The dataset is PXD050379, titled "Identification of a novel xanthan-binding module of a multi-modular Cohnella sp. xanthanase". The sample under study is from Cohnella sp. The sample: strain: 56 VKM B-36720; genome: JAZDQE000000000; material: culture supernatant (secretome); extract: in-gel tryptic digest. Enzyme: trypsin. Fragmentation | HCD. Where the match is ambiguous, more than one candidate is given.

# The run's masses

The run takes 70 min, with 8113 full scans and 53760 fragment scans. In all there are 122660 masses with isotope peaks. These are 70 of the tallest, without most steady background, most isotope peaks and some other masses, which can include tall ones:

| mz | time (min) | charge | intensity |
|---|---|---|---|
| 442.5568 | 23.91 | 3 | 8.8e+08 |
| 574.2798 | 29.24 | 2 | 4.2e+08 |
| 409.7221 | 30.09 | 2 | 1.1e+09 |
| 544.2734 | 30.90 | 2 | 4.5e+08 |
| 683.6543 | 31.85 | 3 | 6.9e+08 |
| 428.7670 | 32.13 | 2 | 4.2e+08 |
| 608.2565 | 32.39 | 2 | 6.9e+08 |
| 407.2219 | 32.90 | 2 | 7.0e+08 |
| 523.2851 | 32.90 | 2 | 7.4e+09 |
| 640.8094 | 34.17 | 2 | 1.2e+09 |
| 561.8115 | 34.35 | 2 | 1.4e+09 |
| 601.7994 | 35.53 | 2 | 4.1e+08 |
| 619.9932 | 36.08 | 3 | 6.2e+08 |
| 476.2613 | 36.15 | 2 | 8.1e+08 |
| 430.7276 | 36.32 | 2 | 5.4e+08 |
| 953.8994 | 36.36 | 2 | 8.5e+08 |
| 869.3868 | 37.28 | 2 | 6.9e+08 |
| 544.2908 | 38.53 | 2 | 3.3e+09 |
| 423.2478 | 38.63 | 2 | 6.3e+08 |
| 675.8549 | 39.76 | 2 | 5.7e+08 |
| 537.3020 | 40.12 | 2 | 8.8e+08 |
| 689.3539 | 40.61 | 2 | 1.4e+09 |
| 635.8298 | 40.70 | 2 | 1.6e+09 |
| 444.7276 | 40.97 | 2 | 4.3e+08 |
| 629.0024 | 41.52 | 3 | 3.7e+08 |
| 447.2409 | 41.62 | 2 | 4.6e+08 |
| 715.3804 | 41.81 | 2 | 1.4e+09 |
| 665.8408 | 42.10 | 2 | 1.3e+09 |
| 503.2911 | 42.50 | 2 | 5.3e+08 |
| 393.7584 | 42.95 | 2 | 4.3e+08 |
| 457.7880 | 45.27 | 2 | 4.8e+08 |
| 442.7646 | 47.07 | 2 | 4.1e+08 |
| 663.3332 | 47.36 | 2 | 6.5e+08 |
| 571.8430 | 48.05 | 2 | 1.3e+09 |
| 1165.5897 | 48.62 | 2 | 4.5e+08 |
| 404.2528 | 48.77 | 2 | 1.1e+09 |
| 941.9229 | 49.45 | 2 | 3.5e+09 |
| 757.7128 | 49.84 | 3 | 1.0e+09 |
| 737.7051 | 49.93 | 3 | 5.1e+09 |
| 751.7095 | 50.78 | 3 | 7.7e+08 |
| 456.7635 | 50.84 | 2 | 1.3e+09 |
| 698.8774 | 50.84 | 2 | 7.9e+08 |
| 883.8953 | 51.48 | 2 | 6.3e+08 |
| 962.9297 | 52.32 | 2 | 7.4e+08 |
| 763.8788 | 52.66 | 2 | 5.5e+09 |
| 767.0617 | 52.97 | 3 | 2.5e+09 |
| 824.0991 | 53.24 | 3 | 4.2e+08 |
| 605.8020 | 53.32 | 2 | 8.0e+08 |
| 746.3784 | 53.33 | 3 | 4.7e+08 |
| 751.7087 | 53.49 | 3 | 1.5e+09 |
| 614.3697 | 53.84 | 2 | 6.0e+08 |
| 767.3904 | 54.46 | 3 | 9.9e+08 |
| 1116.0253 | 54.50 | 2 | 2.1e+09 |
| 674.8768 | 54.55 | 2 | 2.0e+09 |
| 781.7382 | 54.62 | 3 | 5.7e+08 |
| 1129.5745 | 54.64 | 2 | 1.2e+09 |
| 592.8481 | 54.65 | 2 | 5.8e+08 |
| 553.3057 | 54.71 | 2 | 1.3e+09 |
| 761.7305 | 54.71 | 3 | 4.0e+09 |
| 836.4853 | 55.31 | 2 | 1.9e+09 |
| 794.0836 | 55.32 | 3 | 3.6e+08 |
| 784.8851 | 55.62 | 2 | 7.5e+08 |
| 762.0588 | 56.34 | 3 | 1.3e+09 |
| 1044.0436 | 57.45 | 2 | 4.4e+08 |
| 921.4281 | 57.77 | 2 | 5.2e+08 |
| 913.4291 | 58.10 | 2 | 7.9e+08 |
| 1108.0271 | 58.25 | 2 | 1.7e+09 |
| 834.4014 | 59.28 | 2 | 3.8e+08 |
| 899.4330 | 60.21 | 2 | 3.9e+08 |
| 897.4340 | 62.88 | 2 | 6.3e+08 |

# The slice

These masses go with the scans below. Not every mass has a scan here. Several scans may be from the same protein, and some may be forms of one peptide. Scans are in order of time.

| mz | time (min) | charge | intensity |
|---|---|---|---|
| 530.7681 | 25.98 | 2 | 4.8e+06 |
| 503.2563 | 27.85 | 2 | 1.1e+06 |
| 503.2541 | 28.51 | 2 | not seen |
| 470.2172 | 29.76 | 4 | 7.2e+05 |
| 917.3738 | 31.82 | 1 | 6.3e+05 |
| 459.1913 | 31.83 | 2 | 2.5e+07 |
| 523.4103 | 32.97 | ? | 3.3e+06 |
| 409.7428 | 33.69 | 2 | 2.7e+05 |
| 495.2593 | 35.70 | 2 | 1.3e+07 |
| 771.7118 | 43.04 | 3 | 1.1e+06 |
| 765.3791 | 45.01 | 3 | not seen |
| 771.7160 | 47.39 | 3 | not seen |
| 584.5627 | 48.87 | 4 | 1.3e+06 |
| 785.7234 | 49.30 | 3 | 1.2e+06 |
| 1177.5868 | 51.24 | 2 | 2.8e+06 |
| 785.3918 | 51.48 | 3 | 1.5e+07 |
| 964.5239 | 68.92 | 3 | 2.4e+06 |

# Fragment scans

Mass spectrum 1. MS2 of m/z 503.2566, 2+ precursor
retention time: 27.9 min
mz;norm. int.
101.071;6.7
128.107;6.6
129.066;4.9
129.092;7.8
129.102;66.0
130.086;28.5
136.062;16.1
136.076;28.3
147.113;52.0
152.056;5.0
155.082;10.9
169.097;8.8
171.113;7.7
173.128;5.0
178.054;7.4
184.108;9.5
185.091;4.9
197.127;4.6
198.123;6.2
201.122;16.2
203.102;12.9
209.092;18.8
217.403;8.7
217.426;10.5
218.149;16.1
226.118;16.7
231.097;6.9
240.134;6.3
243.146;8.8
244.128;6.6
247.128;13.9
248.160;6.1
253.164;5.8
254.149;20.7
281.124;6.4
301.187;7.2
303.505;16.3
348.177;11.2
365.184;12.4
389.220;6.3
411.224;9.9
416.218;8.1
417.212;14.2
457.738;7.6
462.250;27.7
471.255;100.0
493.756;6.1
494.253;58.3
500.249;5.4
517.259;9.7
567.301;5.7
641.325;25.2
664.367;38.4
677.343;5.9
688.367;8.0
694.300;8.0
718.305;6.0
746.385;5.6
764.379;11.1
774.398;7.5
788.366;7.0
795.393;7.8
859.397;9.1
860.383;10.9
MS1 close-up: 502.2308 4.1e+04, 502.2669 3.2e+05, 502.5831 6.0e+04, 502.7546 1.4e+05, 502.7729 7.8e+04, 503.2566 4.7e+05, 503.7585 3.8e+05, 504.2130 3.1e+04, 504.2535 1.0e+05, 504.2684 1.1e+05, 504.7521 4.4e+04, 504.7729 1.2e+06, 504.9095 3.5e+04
Likeliest peptide: (ac)-IRDVDM(ox)AK
Match confidence: 0.75
Labelled peaks:
y1 147.113
y2 218.149
y3 365.184
y6 694.300
b5 641.325
b6 788.366
b7 859.397
y1-H2O 129.102
y1-NH3 130.086
y2-NH3 201.122
y3-CH4SO 301.187
a1 128.107
p-CH4SO²⁺ 471.255
p-H2O²⁺ 494.253

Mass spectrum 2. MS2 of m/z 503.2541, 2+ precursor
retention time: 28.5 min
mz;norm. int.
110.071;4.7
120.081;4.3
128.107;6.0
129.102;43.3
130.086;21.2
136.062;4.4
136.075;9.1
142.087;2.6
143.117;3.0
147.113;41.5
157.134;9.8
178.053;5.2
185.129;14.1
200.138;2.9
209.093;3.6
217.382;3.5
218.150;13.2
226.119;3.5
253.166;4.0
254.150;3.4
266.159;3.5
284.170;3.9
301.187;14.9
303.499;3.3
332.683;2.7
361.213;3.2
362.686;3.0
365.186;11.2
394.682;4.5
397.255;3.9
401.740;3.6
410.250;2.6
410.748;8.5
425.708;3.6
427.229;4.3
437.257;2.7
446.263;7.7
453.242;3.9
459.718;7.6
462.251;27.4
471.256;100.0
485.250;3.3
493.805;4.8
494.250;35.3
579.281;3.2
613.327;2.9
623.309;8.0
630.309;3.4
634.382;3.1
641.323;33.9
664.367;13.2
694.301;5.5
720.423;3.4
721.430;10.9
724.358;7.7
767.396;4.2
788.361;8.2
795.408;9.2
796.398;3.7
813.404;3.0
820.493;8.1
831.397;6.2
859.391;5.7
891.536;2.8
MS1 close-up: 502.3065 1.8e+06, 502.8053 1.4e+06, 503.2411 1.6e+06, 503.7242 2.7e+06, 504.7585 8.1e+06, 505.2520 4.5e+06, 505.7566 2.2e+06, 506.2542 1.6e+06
Likeliest peptide: (ac)-IRDVDM(ox)AK
Match confidence: 0.85
Labelled peaks:
y1 147.113
y2 218.150
y3 365.186
y5 579.281
y6 694.301
y7²⁺ 425.708
b3 427.229
b5 641.323
b6 788.361
b6²⁺ 394.682
b7 859.391
y1-H2O 129.102
y1-NH3 130.086
y2-H2O 200.138
y3-CH4SO 301.187
y6-CH4SO 630.309
b5-H2O 623.309
b6-CH4SO 724.358
a1 128.107
a5 613.327
p-CH4SO²⁺ 471.256
p-H2O²⁺ 494.250

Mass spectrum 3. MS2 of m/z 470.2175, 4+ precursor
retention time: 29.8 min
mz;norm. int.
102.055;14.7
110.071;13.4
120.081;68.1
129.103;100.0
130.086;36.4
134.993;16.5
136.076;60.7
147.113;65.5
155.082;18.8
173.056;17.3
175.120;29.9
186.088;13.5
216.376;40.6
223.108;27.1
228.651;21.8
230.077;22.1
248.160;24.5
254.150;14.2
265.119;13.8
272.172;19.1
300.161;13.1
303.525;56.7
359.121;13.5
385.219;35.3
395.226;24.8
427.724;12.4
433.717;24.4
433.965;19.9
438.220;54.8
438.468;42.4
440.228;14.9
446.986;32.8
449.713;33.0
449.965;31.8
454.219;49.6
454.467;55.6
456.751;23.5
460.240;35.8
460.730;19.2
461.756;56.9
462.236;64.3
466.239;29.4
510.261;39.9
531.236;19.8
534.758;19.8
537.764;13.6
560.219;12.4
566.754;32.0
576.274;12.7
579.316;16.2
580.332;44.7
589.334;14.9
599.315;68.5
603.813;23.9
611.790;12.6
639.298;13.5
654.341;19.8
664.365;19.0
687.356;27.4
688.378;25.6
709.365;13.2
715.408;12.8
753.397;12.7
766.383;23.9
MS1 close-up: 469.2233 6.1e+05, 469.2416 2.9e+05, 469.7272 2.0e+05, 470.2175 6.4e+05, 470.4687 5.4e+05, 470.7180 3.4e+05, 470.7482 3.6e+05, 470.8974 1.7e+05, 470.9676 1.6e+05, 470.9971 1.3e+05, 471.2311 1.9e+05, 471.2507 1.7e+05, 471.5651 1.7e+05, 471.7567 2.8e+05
Likeliest peptide: IRDVDM(ox)AKEM(diox)MDFTK
Match confidence: 0.50
Lower-ranked matches: IRDVDM(ox)AKEMM(diox)DFTK (0.35)
The peaks do not settle the modification site.
Labelled peaks under the best match:
y1 147.113
y2 248.160
y3 395.226
y4 510.261
y8²⁺ 531.236
y9²⁺ 566.754
b3 385.219
b5 599.315
b5²⁺ 300.161
b9²⁺ 537.764
y1-H2O 129.103
y1-NH3 130.086
p-CH4SO⁴⁺ 454.219
imm(E) 102.055
imm(F) 120.081
p-CH4SO⁴⁺ M+1 454.467

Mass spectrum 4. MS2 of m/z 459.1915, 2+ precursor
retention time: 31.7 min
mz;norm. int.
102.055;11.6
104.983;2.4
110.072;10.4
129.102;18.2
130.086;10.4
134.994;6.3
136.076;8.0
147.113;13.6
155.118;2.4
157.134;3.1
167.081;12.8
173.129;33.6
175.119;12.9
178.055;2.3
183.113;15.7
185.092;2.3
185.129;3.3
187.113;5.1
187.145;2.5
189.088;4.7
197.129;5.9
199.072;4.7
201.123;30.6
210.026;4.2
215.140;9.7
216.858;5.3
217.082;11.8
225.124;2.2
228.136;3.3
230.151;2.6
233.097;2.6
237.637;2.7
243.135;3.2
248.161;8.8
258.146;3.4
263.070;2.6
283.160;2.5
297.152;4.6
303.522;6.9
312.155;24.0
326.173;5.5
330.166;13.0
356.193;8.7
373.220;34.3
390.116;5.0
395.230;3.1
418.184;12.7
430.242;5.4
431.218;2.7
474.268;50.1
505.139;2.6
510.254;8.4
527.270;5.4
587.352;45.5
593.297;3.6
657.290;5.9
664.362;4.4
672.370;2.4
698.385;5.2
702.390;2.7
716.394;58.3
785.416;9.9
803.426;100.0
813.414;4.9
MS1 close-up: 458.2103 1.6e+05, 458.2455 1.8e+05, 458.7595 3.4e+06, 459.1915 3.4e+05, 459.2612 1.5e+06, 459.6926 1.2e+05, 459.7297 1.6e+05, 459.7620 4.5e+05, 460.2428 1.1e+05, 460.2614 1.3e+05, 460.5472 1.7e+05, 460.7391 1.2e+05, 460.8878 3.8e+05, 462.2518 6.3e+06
Likeliest peptide: EMM(ox)DFTK
Match confidence: 0.90
Labelled peaks:
y1 147.113
y2 248.161
y3 395.230
y4 510.254
y5 657.290
y1-H2O 129.102
y1-NH3 130.086
y2-H2O 230.151
y5-CH4SO 593.297
b3-H2O 390.116
b4-H2O 505.139
a1 102.055
a2 233.097

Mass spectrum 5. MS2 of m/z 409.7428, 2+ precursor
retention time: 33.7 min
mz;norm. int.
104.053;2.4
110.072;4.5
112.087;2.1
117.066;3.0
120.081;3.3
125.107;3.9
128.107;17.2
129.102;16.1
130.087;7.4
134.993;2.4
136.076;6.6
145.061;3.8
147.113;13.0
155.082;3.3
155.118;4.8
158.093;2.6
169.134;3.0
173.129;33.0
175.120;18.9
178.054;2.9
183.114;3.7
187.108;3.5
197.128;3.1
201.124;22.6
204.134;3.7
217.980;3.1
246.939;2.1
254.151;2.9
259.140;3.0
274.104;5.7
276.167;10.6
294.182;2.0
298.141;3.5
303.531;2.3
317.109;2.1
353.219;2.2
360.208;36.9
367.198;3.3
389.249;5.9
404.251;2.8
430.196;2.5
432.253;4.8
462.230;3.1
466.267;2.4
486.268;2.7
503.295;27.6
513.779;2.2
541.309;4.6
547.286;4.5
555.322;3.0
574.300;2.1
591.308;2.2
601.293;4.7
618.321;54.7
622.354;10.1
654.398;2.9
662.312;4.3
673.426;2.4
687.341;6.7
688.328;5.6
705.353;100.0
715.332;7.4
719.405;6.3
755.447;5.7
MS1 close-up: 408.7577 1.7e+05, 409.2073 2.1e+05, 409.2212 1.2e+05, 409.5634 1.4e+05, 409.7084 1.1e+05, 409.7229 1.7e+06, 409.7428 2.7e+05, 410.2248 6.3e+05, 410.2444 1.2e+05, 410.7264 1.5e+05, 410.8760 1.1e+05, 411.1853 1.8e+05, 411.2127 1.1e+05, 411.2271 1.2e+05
Likeliest peptide: VPGVVYGK
Match confidence: 0.99
Labelled peaks:
y1 147.113
y2 204.134
y3 367.198
y4 466.267
y6 622.354
y7 719.405
y7²⁺ 360.208
b2 197.128
b3 254.151
b4 353.219
y1-H2O 129.102
y1-NH3 130.087
y2-NH3 187.108
a2 169.134
imm(Y) 136.076

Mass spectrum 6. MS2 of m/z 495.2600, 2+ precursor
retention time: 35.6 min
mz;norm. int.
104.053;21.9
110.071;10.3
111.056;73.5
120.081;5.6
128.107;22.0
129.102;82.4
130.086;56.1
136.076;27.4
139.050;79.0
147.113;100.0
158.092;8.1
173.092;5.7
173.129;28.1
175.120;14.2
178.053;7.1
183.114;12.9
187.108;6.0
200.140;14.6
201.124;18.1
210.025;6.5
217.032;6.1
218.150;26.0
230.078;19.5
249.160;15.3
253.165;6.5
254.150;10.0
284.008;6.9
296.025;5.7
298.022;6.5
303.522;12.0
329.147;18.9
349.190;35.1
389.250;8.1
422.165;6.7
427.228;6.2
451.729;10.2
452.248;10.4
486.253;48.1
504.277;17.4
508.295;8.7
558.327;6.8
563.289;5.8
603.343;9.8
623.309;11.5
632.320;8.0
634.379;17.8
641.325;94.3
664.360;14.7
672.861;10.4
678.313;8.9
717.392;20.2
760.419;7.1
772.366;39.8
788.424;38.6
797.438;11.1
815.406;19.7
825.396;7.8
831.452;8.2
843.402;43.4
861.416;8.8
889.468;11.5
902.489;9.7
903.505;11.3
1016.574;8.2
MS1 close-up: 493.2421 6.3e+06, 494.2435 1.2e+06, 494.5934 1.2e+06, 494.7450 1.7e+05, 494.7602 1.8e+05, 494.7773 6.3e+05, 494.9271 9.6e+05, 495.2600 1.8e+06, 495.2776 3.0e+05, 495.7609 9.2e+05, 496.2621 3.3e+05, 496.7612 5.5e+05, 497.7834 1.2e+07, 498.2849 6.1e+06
Against scan 2, this peptide measures about 15.99 Da lighter. Recurring here: scan 2's b3, b5, y1 and y2. Shifted by that mass: scan 2's b6 to 772.366, b7 to 843.402, y3 to 349.190, y5 to 563.289, y6 to 678.313.
Likeliest peptide: (ac)-IRDVDMAK
Match confidence: 0.85
Labelled peaks:
y1 147.113
y2 218.150
y3 349.190
y5 563.289
y6 678.313
b3 427.228
b5 641.325
b6 772.366
b7 843.402
y1-H2O 129.102
y1-NH3 130.086
y2-H2O 200.140
y2-NH3 201.124
b5-H2O 623.309
b7-H2O 825.396
a1 128.107
a7 815.406
p-H2O²⁺ 486.253
imm(M) 104.053

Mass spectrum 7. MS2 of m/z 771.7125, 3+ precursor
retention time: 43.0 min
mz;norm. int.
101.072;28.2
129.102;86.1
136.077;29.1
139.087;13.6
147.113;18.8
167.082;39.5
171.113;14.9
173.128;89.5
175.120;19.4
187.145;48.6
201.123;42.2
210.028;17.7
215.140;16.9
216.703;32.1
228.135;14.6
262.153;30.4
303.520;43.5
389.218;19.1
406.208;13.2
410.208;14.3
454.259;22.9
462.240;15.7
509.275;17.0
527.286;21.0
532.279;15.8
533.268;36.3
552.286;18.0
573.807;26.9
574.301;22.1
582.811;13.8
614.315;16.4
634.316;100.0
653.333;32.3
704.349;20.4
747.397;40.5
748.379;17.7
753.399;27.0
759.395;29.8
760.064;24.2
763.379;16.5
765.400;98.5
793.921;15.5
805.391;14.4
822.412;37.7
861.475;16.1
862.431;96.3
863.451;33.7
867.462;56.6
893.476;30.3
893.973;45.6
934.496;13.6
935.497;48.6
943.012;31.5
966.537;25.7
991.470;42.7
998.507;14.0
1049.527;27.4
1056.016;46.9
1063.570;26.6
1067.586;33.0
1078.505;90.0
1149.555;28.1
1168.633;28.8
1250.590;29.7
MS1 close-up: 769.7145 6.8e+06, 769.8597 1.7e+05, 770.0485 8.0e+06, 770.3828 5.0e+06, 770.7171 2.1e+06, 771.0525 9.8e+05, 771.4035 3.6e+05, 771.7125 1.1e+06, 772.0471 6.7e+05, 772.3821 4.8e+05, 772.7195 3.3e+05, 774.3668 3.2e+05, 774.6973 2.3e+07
Likeliest peptide: LEHTINNLQTASEN(deam)LTAAESR
Match confidence: 0.98
Labelled peaks:
y1 175.120
y2 262.153
y5 533.268
y6 634.316
y7 747.397
y8 862.431
y9 991.470
y10 1078.505
y11 1149.555
y12 1250.590
b7 822.412
b8 935.497
b9 1063.570
b9²⁺ 532.279
b10²⁺ 582.811
b7-NH3 805.391
b10-H2O²⁺ 573.807
b10-NH3²⁺ 574.301
b12-NH3²⁺ 653.333
a2 215.140
imm(Q) 101.072

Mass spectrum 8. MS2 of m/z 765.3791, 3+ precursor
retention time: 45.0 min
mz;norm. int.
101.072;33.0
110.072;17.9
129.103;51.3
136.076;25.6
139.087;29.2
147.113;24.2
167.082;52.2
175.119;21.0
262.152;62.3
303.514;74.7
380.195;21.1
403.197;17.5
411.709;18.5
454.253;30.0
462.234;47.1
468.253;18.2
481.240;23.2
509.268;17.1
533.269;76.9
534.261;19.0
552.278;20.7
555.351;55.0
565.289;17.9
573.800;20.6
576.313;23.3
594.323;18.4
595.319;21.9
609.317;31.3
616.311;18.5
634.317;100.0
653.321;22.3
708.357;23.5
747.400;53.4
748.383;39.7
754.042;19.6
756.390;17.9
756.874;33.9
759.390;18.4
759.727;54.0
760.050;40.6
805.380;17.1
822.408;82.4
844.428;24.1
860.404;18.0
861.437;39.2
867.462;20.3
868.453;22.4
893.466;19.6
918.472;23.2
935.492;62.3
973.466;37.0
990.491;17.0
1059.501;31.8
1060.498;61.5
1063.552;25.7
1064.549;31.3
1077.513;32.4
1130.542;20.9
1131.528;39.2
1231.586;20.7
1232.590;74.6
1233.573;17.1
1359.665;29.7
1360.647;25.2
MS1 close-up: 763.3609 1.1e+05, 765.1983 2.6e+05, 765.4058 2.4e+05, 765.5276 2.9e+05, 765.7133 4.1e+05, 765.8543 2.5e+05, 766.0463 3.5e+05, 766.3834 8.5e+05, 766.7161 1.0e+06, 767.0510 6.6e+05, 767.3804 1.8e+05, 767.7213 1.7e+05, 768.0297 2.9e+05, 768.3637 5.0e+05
Compared with scan 7, the neutral mass is about 19.00 Da lighter. Recurring here: scan 7's b7, b8, b9, y1, y2, y5, y6 and y7. Moved by the same mass: that scan's y12 to 1231.586.
Likeliest peptide: LEHTINNLQT(-h2o)ASENLTAAESR
Match confidence: 0.85
Labelled peaks:
y1 175.119
y2 262.152
y4 462.234
y5 533.269
y6 634.317
y7 747.400
y8 861.437
y9 990.491
y10 1077.513
y12 1231.586
y12²⁺ 616.311
y13 1359.665
b3 380.195
b4 481.240
b5 594.323
b6 708.357
b7 822.408
b7²⁺ 411.709
b8 935.492
b8²⁺ 468.253
b9 1063.552
b10²⁺ 573.800
b11²⁺ 609.317
b20²⁺ 1060.498
y8-NH3 844.428
y9-NH3 973.466
y10-H2O 1059.501
y11-H2O 1130.542
y11-NH3 1131.528
b5-H2O 576.313
b7-NH3 805.380
b7-NH3²⁺ 403.197
b8-NH3 918.472
b10-NH3²⁺ 565.289
p-H2O³⁺ 759.390
imm(Q) 101.072
imm(H) 110.072
b9 M+1 1064.549

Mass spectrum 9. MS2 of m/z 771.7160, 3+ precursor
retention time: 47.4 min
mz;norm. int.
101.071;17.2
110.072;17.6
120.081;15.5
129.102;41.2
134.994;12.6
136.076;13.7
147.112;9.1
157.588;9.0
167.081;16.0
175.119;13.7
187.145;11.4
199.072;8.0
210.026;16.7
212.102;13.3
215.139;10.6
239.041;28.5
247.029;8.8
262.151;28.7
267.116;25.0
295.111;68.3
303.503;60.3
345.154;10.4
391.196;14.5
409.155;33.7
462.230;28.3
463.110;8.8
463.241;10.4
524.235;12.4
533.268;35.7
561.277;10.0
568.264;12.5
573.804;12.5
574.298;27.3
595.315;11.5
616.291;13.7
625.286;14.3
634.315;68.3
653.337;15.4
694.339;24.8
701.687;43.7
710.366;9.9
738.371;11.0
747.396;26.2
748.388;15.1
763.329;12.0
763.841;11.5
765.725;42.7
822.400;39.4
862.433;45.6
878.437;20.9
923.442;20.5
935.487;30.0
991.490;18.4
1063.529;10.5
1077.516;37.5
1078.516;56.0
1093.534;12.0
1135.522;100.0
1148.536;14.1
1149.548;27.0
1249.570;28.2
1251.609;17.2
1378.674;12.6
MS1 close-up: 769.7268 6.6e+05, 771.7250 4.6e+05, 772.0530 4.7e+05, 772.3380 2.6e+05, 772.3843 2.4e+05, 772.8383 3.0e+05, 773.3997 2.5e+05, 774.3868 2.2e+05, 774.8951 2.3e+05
The same precursor as scan 7, but 4 min later. The peaks in common include that scan's y1, y2, y5, y6, y7, y8, y10 and y11.
Likeliest peptide: LEHTINNLQTASEN(deam)LTAAESR
Match confidence: 0.95
Labelled peaks:
y1 175.119
y2 262.151
y3 391.196
y4 462.230
y5 533.268
y6 634.315
y7 747.396
y8 862.433
y10 1078.516
y11 1149.548
b7 822.400
b8 935.487
b10-H2O²⁺ 573.804
b10-NH3²⁺ 574.298
b12-NH3²⁺ 653.337
a2 215.139
p-H2O³⁺ 765.725
imm(Q) 101.071
imm(H) 110.072

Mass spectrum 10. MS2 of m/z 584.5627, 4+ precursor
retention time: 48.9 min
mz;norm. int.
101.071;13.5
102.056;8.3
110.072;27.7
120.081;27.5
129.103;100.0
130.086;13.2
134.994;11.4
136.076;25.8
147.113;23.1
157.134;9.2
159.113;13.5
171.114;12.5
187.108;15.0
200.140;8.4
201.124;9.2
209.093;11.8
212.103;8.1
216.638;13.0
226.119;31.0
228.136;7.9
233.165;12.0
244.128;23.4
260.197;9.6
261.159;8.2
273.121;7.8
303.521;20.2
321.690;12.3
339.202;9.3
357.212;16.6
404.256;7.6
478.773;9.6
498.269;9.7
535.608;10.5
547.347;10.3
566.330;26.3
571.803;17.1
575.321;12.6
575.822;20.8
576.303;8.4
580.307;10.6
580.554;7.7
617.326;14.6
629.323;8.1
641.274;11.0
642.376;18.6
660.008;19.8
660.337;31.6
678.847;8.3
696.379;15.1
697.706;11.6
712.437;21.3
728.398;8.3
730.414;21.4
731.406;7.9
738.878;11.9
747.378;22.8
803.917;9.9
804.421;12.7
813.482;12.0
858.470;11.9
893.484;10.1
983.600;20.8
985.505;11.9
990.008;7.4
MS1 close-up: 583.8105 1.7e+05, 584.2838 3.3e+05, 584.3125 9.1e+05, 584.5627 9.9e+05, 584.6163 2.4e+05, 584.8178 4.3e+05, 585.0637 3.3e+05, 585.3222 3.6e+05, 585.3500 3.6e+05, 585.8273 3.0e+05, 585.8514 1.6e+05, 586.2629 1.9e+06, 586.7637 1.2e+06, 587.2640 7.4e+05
Likeliest peptide: DKLSGQVLHVDFHQINLDEK
Match confidence: 0.90
Labelled peaks:
y1 147.113
y6 731.406
y13²⁺ 804.421
y17²⁺ 990.008
y17³⁺ 660.337
b2 244.128
b3 357.212
b6 629.323
b7 728.398
b13²⁺ 738.878
b14³⁺ 535.608
y1-H2O 129.103
y1-NH3 130.086
b2-H2O 226.119
b3-H2O 339.202
p-NH3⁴⁺ 580.307
internal SGQ 273.121
imm(Q) 101.071
imm(E) 102.056
imm(H) 110.072
imm(F) 120.081
p-NH3⁴⁺ M+1 580.554

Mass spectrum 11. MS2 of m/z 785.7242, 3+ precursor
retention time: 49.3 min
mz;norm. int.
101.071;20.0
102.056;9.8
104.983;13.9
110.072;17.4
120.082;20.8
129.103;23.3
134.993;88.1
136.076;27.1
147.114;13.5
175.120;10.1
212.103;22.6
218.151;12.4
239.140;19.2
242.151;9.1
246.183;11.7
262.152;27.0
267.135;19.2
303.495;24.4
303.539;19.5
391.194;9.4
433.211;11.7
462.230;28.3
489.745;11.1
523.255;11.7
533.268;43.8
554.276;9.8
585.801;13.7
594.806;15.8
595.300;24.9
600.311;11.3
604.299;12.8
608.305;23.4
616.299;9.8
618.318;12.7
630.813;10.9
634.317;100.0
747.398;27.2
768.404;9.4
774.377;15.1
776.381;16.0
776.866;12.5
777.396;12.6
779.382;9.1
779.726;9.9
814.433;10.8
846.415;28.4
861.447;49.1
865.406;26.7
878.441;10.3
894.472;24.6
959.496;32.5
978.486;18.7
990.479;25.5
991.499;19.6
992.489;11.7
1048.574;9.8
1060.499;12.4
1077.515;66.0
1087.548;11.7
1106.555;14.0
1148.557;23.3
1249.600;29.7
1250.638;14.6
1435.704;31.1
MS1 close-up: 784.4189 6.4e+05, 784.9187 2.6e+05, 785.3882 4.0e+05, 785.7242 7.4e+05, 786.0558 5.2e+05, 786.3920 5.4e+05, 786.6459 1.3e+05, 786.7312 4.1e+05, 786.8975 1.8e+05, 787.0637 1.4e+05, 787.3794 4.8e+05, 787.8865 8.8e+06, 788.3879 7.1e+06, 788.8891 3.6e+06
Compared with scan 9, this peptide measures about 42.02 Da heavier. Shared peaks include scan 9's y1, y2, y3, y4, y5, y6 and y7.
Likeliest peptide: (carb)-LEHTINNLQTASENLTAAESR
Match confidence: 0.50
Labelled peaks:
y1 175.120
y2 262.152
y3 391.194
y4 462.230
y5 533.268
y5²⁺ 267.135
y6 634.317
y7 747.398
y8 861.447
y9 990.479
y10 1077.515
y11 1148.557
y12 1249.600
b3²⁺ 212.103
b7 865.406
b7²⁺ 433.211
b8 978.486
b8²⁺ 489.745
b9 1106.555
b10²⁺ 604.299
y6-H2O 616.299
y10-NH3 1060.499
b10-H2O²⁺ 595.300
b11-H2O²⁺ 630.813
a1 129.103
p-H2O³⁺ 779.726
internal LQ 242.151
imm(Q) 101.071
imm(E) 102.056
imm(H) 110.072

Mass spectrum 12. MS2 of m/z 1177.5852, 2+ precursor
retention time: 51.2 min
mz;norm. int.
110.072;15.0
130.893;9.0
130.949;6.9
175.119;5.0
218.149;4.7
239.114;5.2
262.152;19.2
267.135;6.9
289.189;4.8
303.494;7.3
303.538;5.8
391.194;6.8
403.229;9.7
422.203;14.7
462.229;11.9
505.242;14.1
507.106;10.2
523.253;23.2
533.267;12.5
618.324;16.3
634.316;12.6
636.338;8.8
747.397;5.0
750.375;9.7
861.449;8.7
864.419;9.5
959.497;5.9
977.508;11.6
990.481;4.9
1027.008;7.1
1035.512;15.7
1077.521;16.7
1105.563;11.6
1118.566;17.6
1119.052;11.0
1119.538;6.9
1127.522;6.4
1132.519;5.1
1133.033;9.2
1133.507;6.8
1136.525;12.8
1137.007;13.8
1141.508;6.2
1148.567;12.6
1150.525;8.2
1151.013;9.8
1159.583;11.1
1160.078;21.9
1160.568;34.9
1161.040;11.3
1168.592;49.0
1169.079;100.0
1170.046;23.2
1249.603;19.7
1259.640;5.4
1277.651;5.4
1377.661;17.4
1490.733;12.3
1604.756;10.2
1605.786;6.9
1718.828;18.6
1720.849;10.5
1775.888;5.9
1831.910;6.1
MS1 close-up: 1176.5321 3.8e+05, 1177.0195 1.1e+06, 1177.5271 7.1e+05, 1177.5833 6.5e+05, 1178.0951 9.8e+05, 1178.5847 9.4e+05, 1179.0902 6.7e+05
Compared with scan 9, the neutral mass is about 41.03 Da heavier. Shared peaks include that scan's y1, y2, y3, y4, y5, y6 and y7.
Likeliest peptide: (ac)-LEHTINNLQTASENLTAAESR
Match confidence: 0.90
Labelled peaks:
y1 175.119
y2 262.152
y3 391.194
y4 462.229
y5 533.267
y6 634.316
y7 747.397
y8 861.449
y9 990.481
y10 1077.521
y11 1148.567
y12 1249.603
y13 1377.661
y14 1490.733
y16 1718.828
y17 1831.910
y19²⁺ 1035.512
b3 422.203
b4 523.253
b5 636.338
b6 750.375
b7 864.419
b8 977.508
b9 1105.563
b11 1277.651
b15 1720.849
y19-NH3²⁺ 1027.008
b2-H2O 267.135
b4-H2O 505.242
b5-H2O 618.324
b8-H2O 959.497
b11-H2O 1259.640
p-H2O²⁺ 1168.592
p-NH3²⁺ 1169.079
internal HT 239.114
imm(H) 110.072

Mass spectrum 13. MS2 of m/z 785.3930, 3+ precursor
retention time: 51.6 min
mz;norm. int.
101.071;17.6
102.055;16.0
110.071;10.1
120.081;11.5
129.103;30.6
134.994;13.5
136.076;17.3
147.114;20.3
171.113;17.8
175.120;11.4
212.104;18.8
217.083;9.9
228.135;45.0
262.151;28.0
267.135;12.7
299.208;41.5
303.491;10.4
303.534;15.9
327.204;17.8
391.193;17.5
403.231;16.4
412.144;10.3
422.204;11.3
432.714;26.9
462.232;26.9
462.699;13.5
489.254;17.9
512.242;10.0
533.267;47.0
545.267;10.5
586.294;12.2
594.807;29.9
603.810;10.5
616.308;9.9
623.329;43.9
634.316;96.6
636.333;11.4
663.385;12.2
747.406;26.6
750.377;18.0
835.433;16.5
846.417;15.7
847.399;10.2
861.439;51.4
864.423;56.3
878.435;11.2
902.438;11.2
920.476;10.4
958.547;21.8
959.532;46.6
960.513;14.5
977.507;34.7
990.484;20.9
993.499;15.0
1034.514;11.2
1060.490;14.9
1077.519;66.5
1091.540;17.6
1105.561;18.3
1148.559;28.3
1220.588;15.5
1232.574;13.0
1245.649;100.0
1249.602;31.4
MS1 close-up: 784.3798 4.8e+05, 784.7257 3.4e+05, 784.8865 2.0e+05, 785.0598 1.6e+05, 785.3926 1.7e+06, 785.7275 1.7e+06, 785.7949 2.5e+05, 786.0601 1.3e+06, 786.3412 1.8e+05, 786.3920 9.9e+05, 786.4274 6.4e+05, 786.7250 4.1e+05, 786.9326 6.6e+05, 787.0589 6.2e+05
Same neutral mass as scan 12, at another charge and at about the same time. The peaks in common include that scan's y5, y6, y7, y8, y9, y10, y11 and y12.
Likeliest peptide: (ac)-LEHTINNLQTASENLTAAESR
Match confidence: 0.65
Labelled peaks:
y1 175.120
y2 262.151
y3 391.193
y4 462.232
y5 533.267
y5²⁺ 267.135
y6 634.316
y7 747.406
y8 861.439
y9 990.484
y10 1077.519
y11 1148.559
y12 1249.602
b3 422.204
b5 636.333
b6 750.377
b7 864.423
b7²⁺ 432.714
b8 977.507
b8²⁺ 489.254
b9 1105.561
b10²⁺ 603.810
y6-H2O 616.308
y10-NH3 1060.490
y12-NH3 1232.574
b7-H2O 846.417
b7-NH3 847.399
b10-H2O²⁺ 594.807
b16-H2O²⁺ 902.438
internal SE 217.083
internal IN 228.135
imm(Q) 101.071
imm(E) 102.055
imm(H) 110.071

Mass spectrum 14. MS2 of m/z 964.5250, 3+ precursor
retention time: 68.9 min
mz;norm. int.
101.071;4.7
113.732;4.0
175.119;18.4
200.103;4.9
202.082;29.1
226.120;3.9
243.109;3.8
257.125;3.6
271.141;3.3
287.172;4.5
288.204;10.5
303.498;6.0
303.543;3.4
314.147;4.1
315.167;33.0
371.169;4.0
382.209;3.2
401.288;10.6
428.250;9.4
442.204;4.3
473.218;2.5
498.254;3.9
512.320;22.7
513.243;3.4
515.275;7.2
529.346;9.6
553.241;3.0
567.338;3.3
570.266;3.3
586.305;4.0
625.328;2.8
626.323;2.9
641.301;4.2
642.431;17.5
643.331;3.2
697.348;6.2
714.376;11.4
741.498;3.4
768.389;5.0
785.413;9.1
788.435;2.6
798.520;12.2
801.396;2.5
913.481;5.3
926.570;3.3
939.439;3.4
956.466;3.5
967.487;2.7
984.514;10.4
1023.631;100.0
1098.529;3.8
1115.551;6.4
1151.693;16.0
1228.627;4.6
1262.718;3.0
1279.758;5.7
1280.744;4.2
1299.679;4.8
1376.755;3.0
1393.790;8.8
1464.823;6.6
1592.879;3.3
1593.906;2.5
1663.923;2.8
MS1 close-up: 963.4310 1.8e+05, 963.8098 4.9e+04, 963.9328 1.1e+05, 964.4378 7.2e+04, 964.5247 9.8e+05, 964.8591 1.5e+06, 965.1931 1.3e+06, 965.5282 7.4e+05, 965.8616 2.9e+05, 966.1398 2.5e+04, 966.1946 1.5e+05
Likeliest peptide: SNILSQAAQAMLAQANQQPQGVLQLLR
Match confidence: 0.99
Labelled peaks:
y1 175.119
y2 288.204
y3 401.288
y4 529.346
y5 642.431
y6 741.498
y7 798.520
y8 926.570
y9 1023.631
y9²⁺ 512.320
y10 1151.693
y11 1279.758
y12 1393.790
y13 1464.823
y14 1592.879
y15 1663.923
b2 202.082
b3 315.167
b4 428.250
b5 515.275
b7 714.376
b8 785.413
b9 913.481
b10 984.514
b11 1115.551
b12 1228.627
b13 1299.679
y11-NH3 1262.718
y12-NH3 1376.755
y14-NH3²⁺ 788.435
b5-NH3 498.254
b6-H2O 625.328
b6-NH3 626.323
b7-NH3 697.348
b8-NH3 768.389
b10-NH3 967.487
b11-NH3 1098.529
a3 287.172
internal QA 200.103
internal QP 226.120
internal NQ 243.109
internal QQ 257.125
internal QAA 271.141
internal QAN 314.147
internal NQQ 371.169
internal PQGV 382.209
internal QANQ 442.204
imm(Q) 101.071

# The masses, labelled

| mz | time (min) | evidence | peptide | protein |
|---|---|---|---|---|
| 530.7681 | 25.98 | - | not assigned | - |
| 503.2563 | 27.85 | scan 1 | (ac)-IRDVDM(ox)AK (uncertain) | Flagellin (A0ABT6TU15), if the peptide is right |
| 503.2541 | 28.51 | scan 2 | (ac)-IRDVDM(ox)AK | Flagellin (A0ABT6TU15) |
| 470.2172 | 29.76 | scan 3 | IRDVDM(ox)AKEM(diox)MDFTK (site uncertain) | Flagellin (A0ABT6TU15) |
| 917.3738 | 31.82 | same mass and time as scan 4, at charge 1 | EMM(ox)DFTK | Flagellin (A0ABT6TU15) |
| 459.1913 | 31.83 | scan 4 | EMM(ox)DFTK | Flagellin (A0ABT6TU15) |
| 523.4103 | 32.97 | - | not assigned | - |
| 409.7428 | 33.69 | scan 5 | VPGVVYGK | rplY |
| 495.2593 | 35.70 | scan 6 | (ac)-IRDVDMAK | Flagellin (A0ABT6TU15) |
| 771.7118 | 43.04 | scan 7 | LEHTINNLQTASEN(deam)LTAAESR | Flagellin (A0ABT6TU15) |
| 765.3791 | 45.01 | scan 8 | LEHTINNLQT(-h2o)ASENLTAAESR | Flagellin (A0ABT6TU15) |
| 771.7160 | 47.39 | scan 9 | LEHTINNLQTASEN(deam)LTAAESR | Flagellin (A0ABT6TU15) |
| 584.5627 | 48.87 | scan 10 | DKLSGQVLHVDFHQINLDEK | rplY |
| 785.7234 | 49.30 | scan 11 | (carb)-LEHTINNLQTASENLTAAESR (uncertain) | Flagellin (A0ABT6TU15), if the peptide is right |
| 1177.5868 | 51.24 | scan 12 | (ac)-LEHTINNLQTASENLTAAESR | Flagellin (A0ABT6TU15) |
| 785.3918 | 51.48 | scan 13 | (ac)-LEHTINNLQTASENLTAAESR (uncertain) | Flagellin (A0ABT6TU15), if the peptide is right |
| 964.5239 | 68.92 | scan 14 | SNILSQAAQAMLAQANQQPQGVLQLLR | Flagellin (A0ABT6TU15) |

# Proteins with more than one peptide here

- Scans 2, 3, 4, 6, 7, 8, 9, 12 and 14: 5 peptides of Flagellin (KB449_35815, A0ABT6TU15, Cohnella hashimotonis). These scans cover residues 476-538 of its 538 residues. Scans 1, 11 and 13 may belong here too.
- Scans 5 and 10: 2 peptides of Large ribosomal subunit protein bL25 (rplY, A0ABT6TT01, Cohnella hashimotonis). These scans cover residues 27-34 and 81-100 of its 215 residues.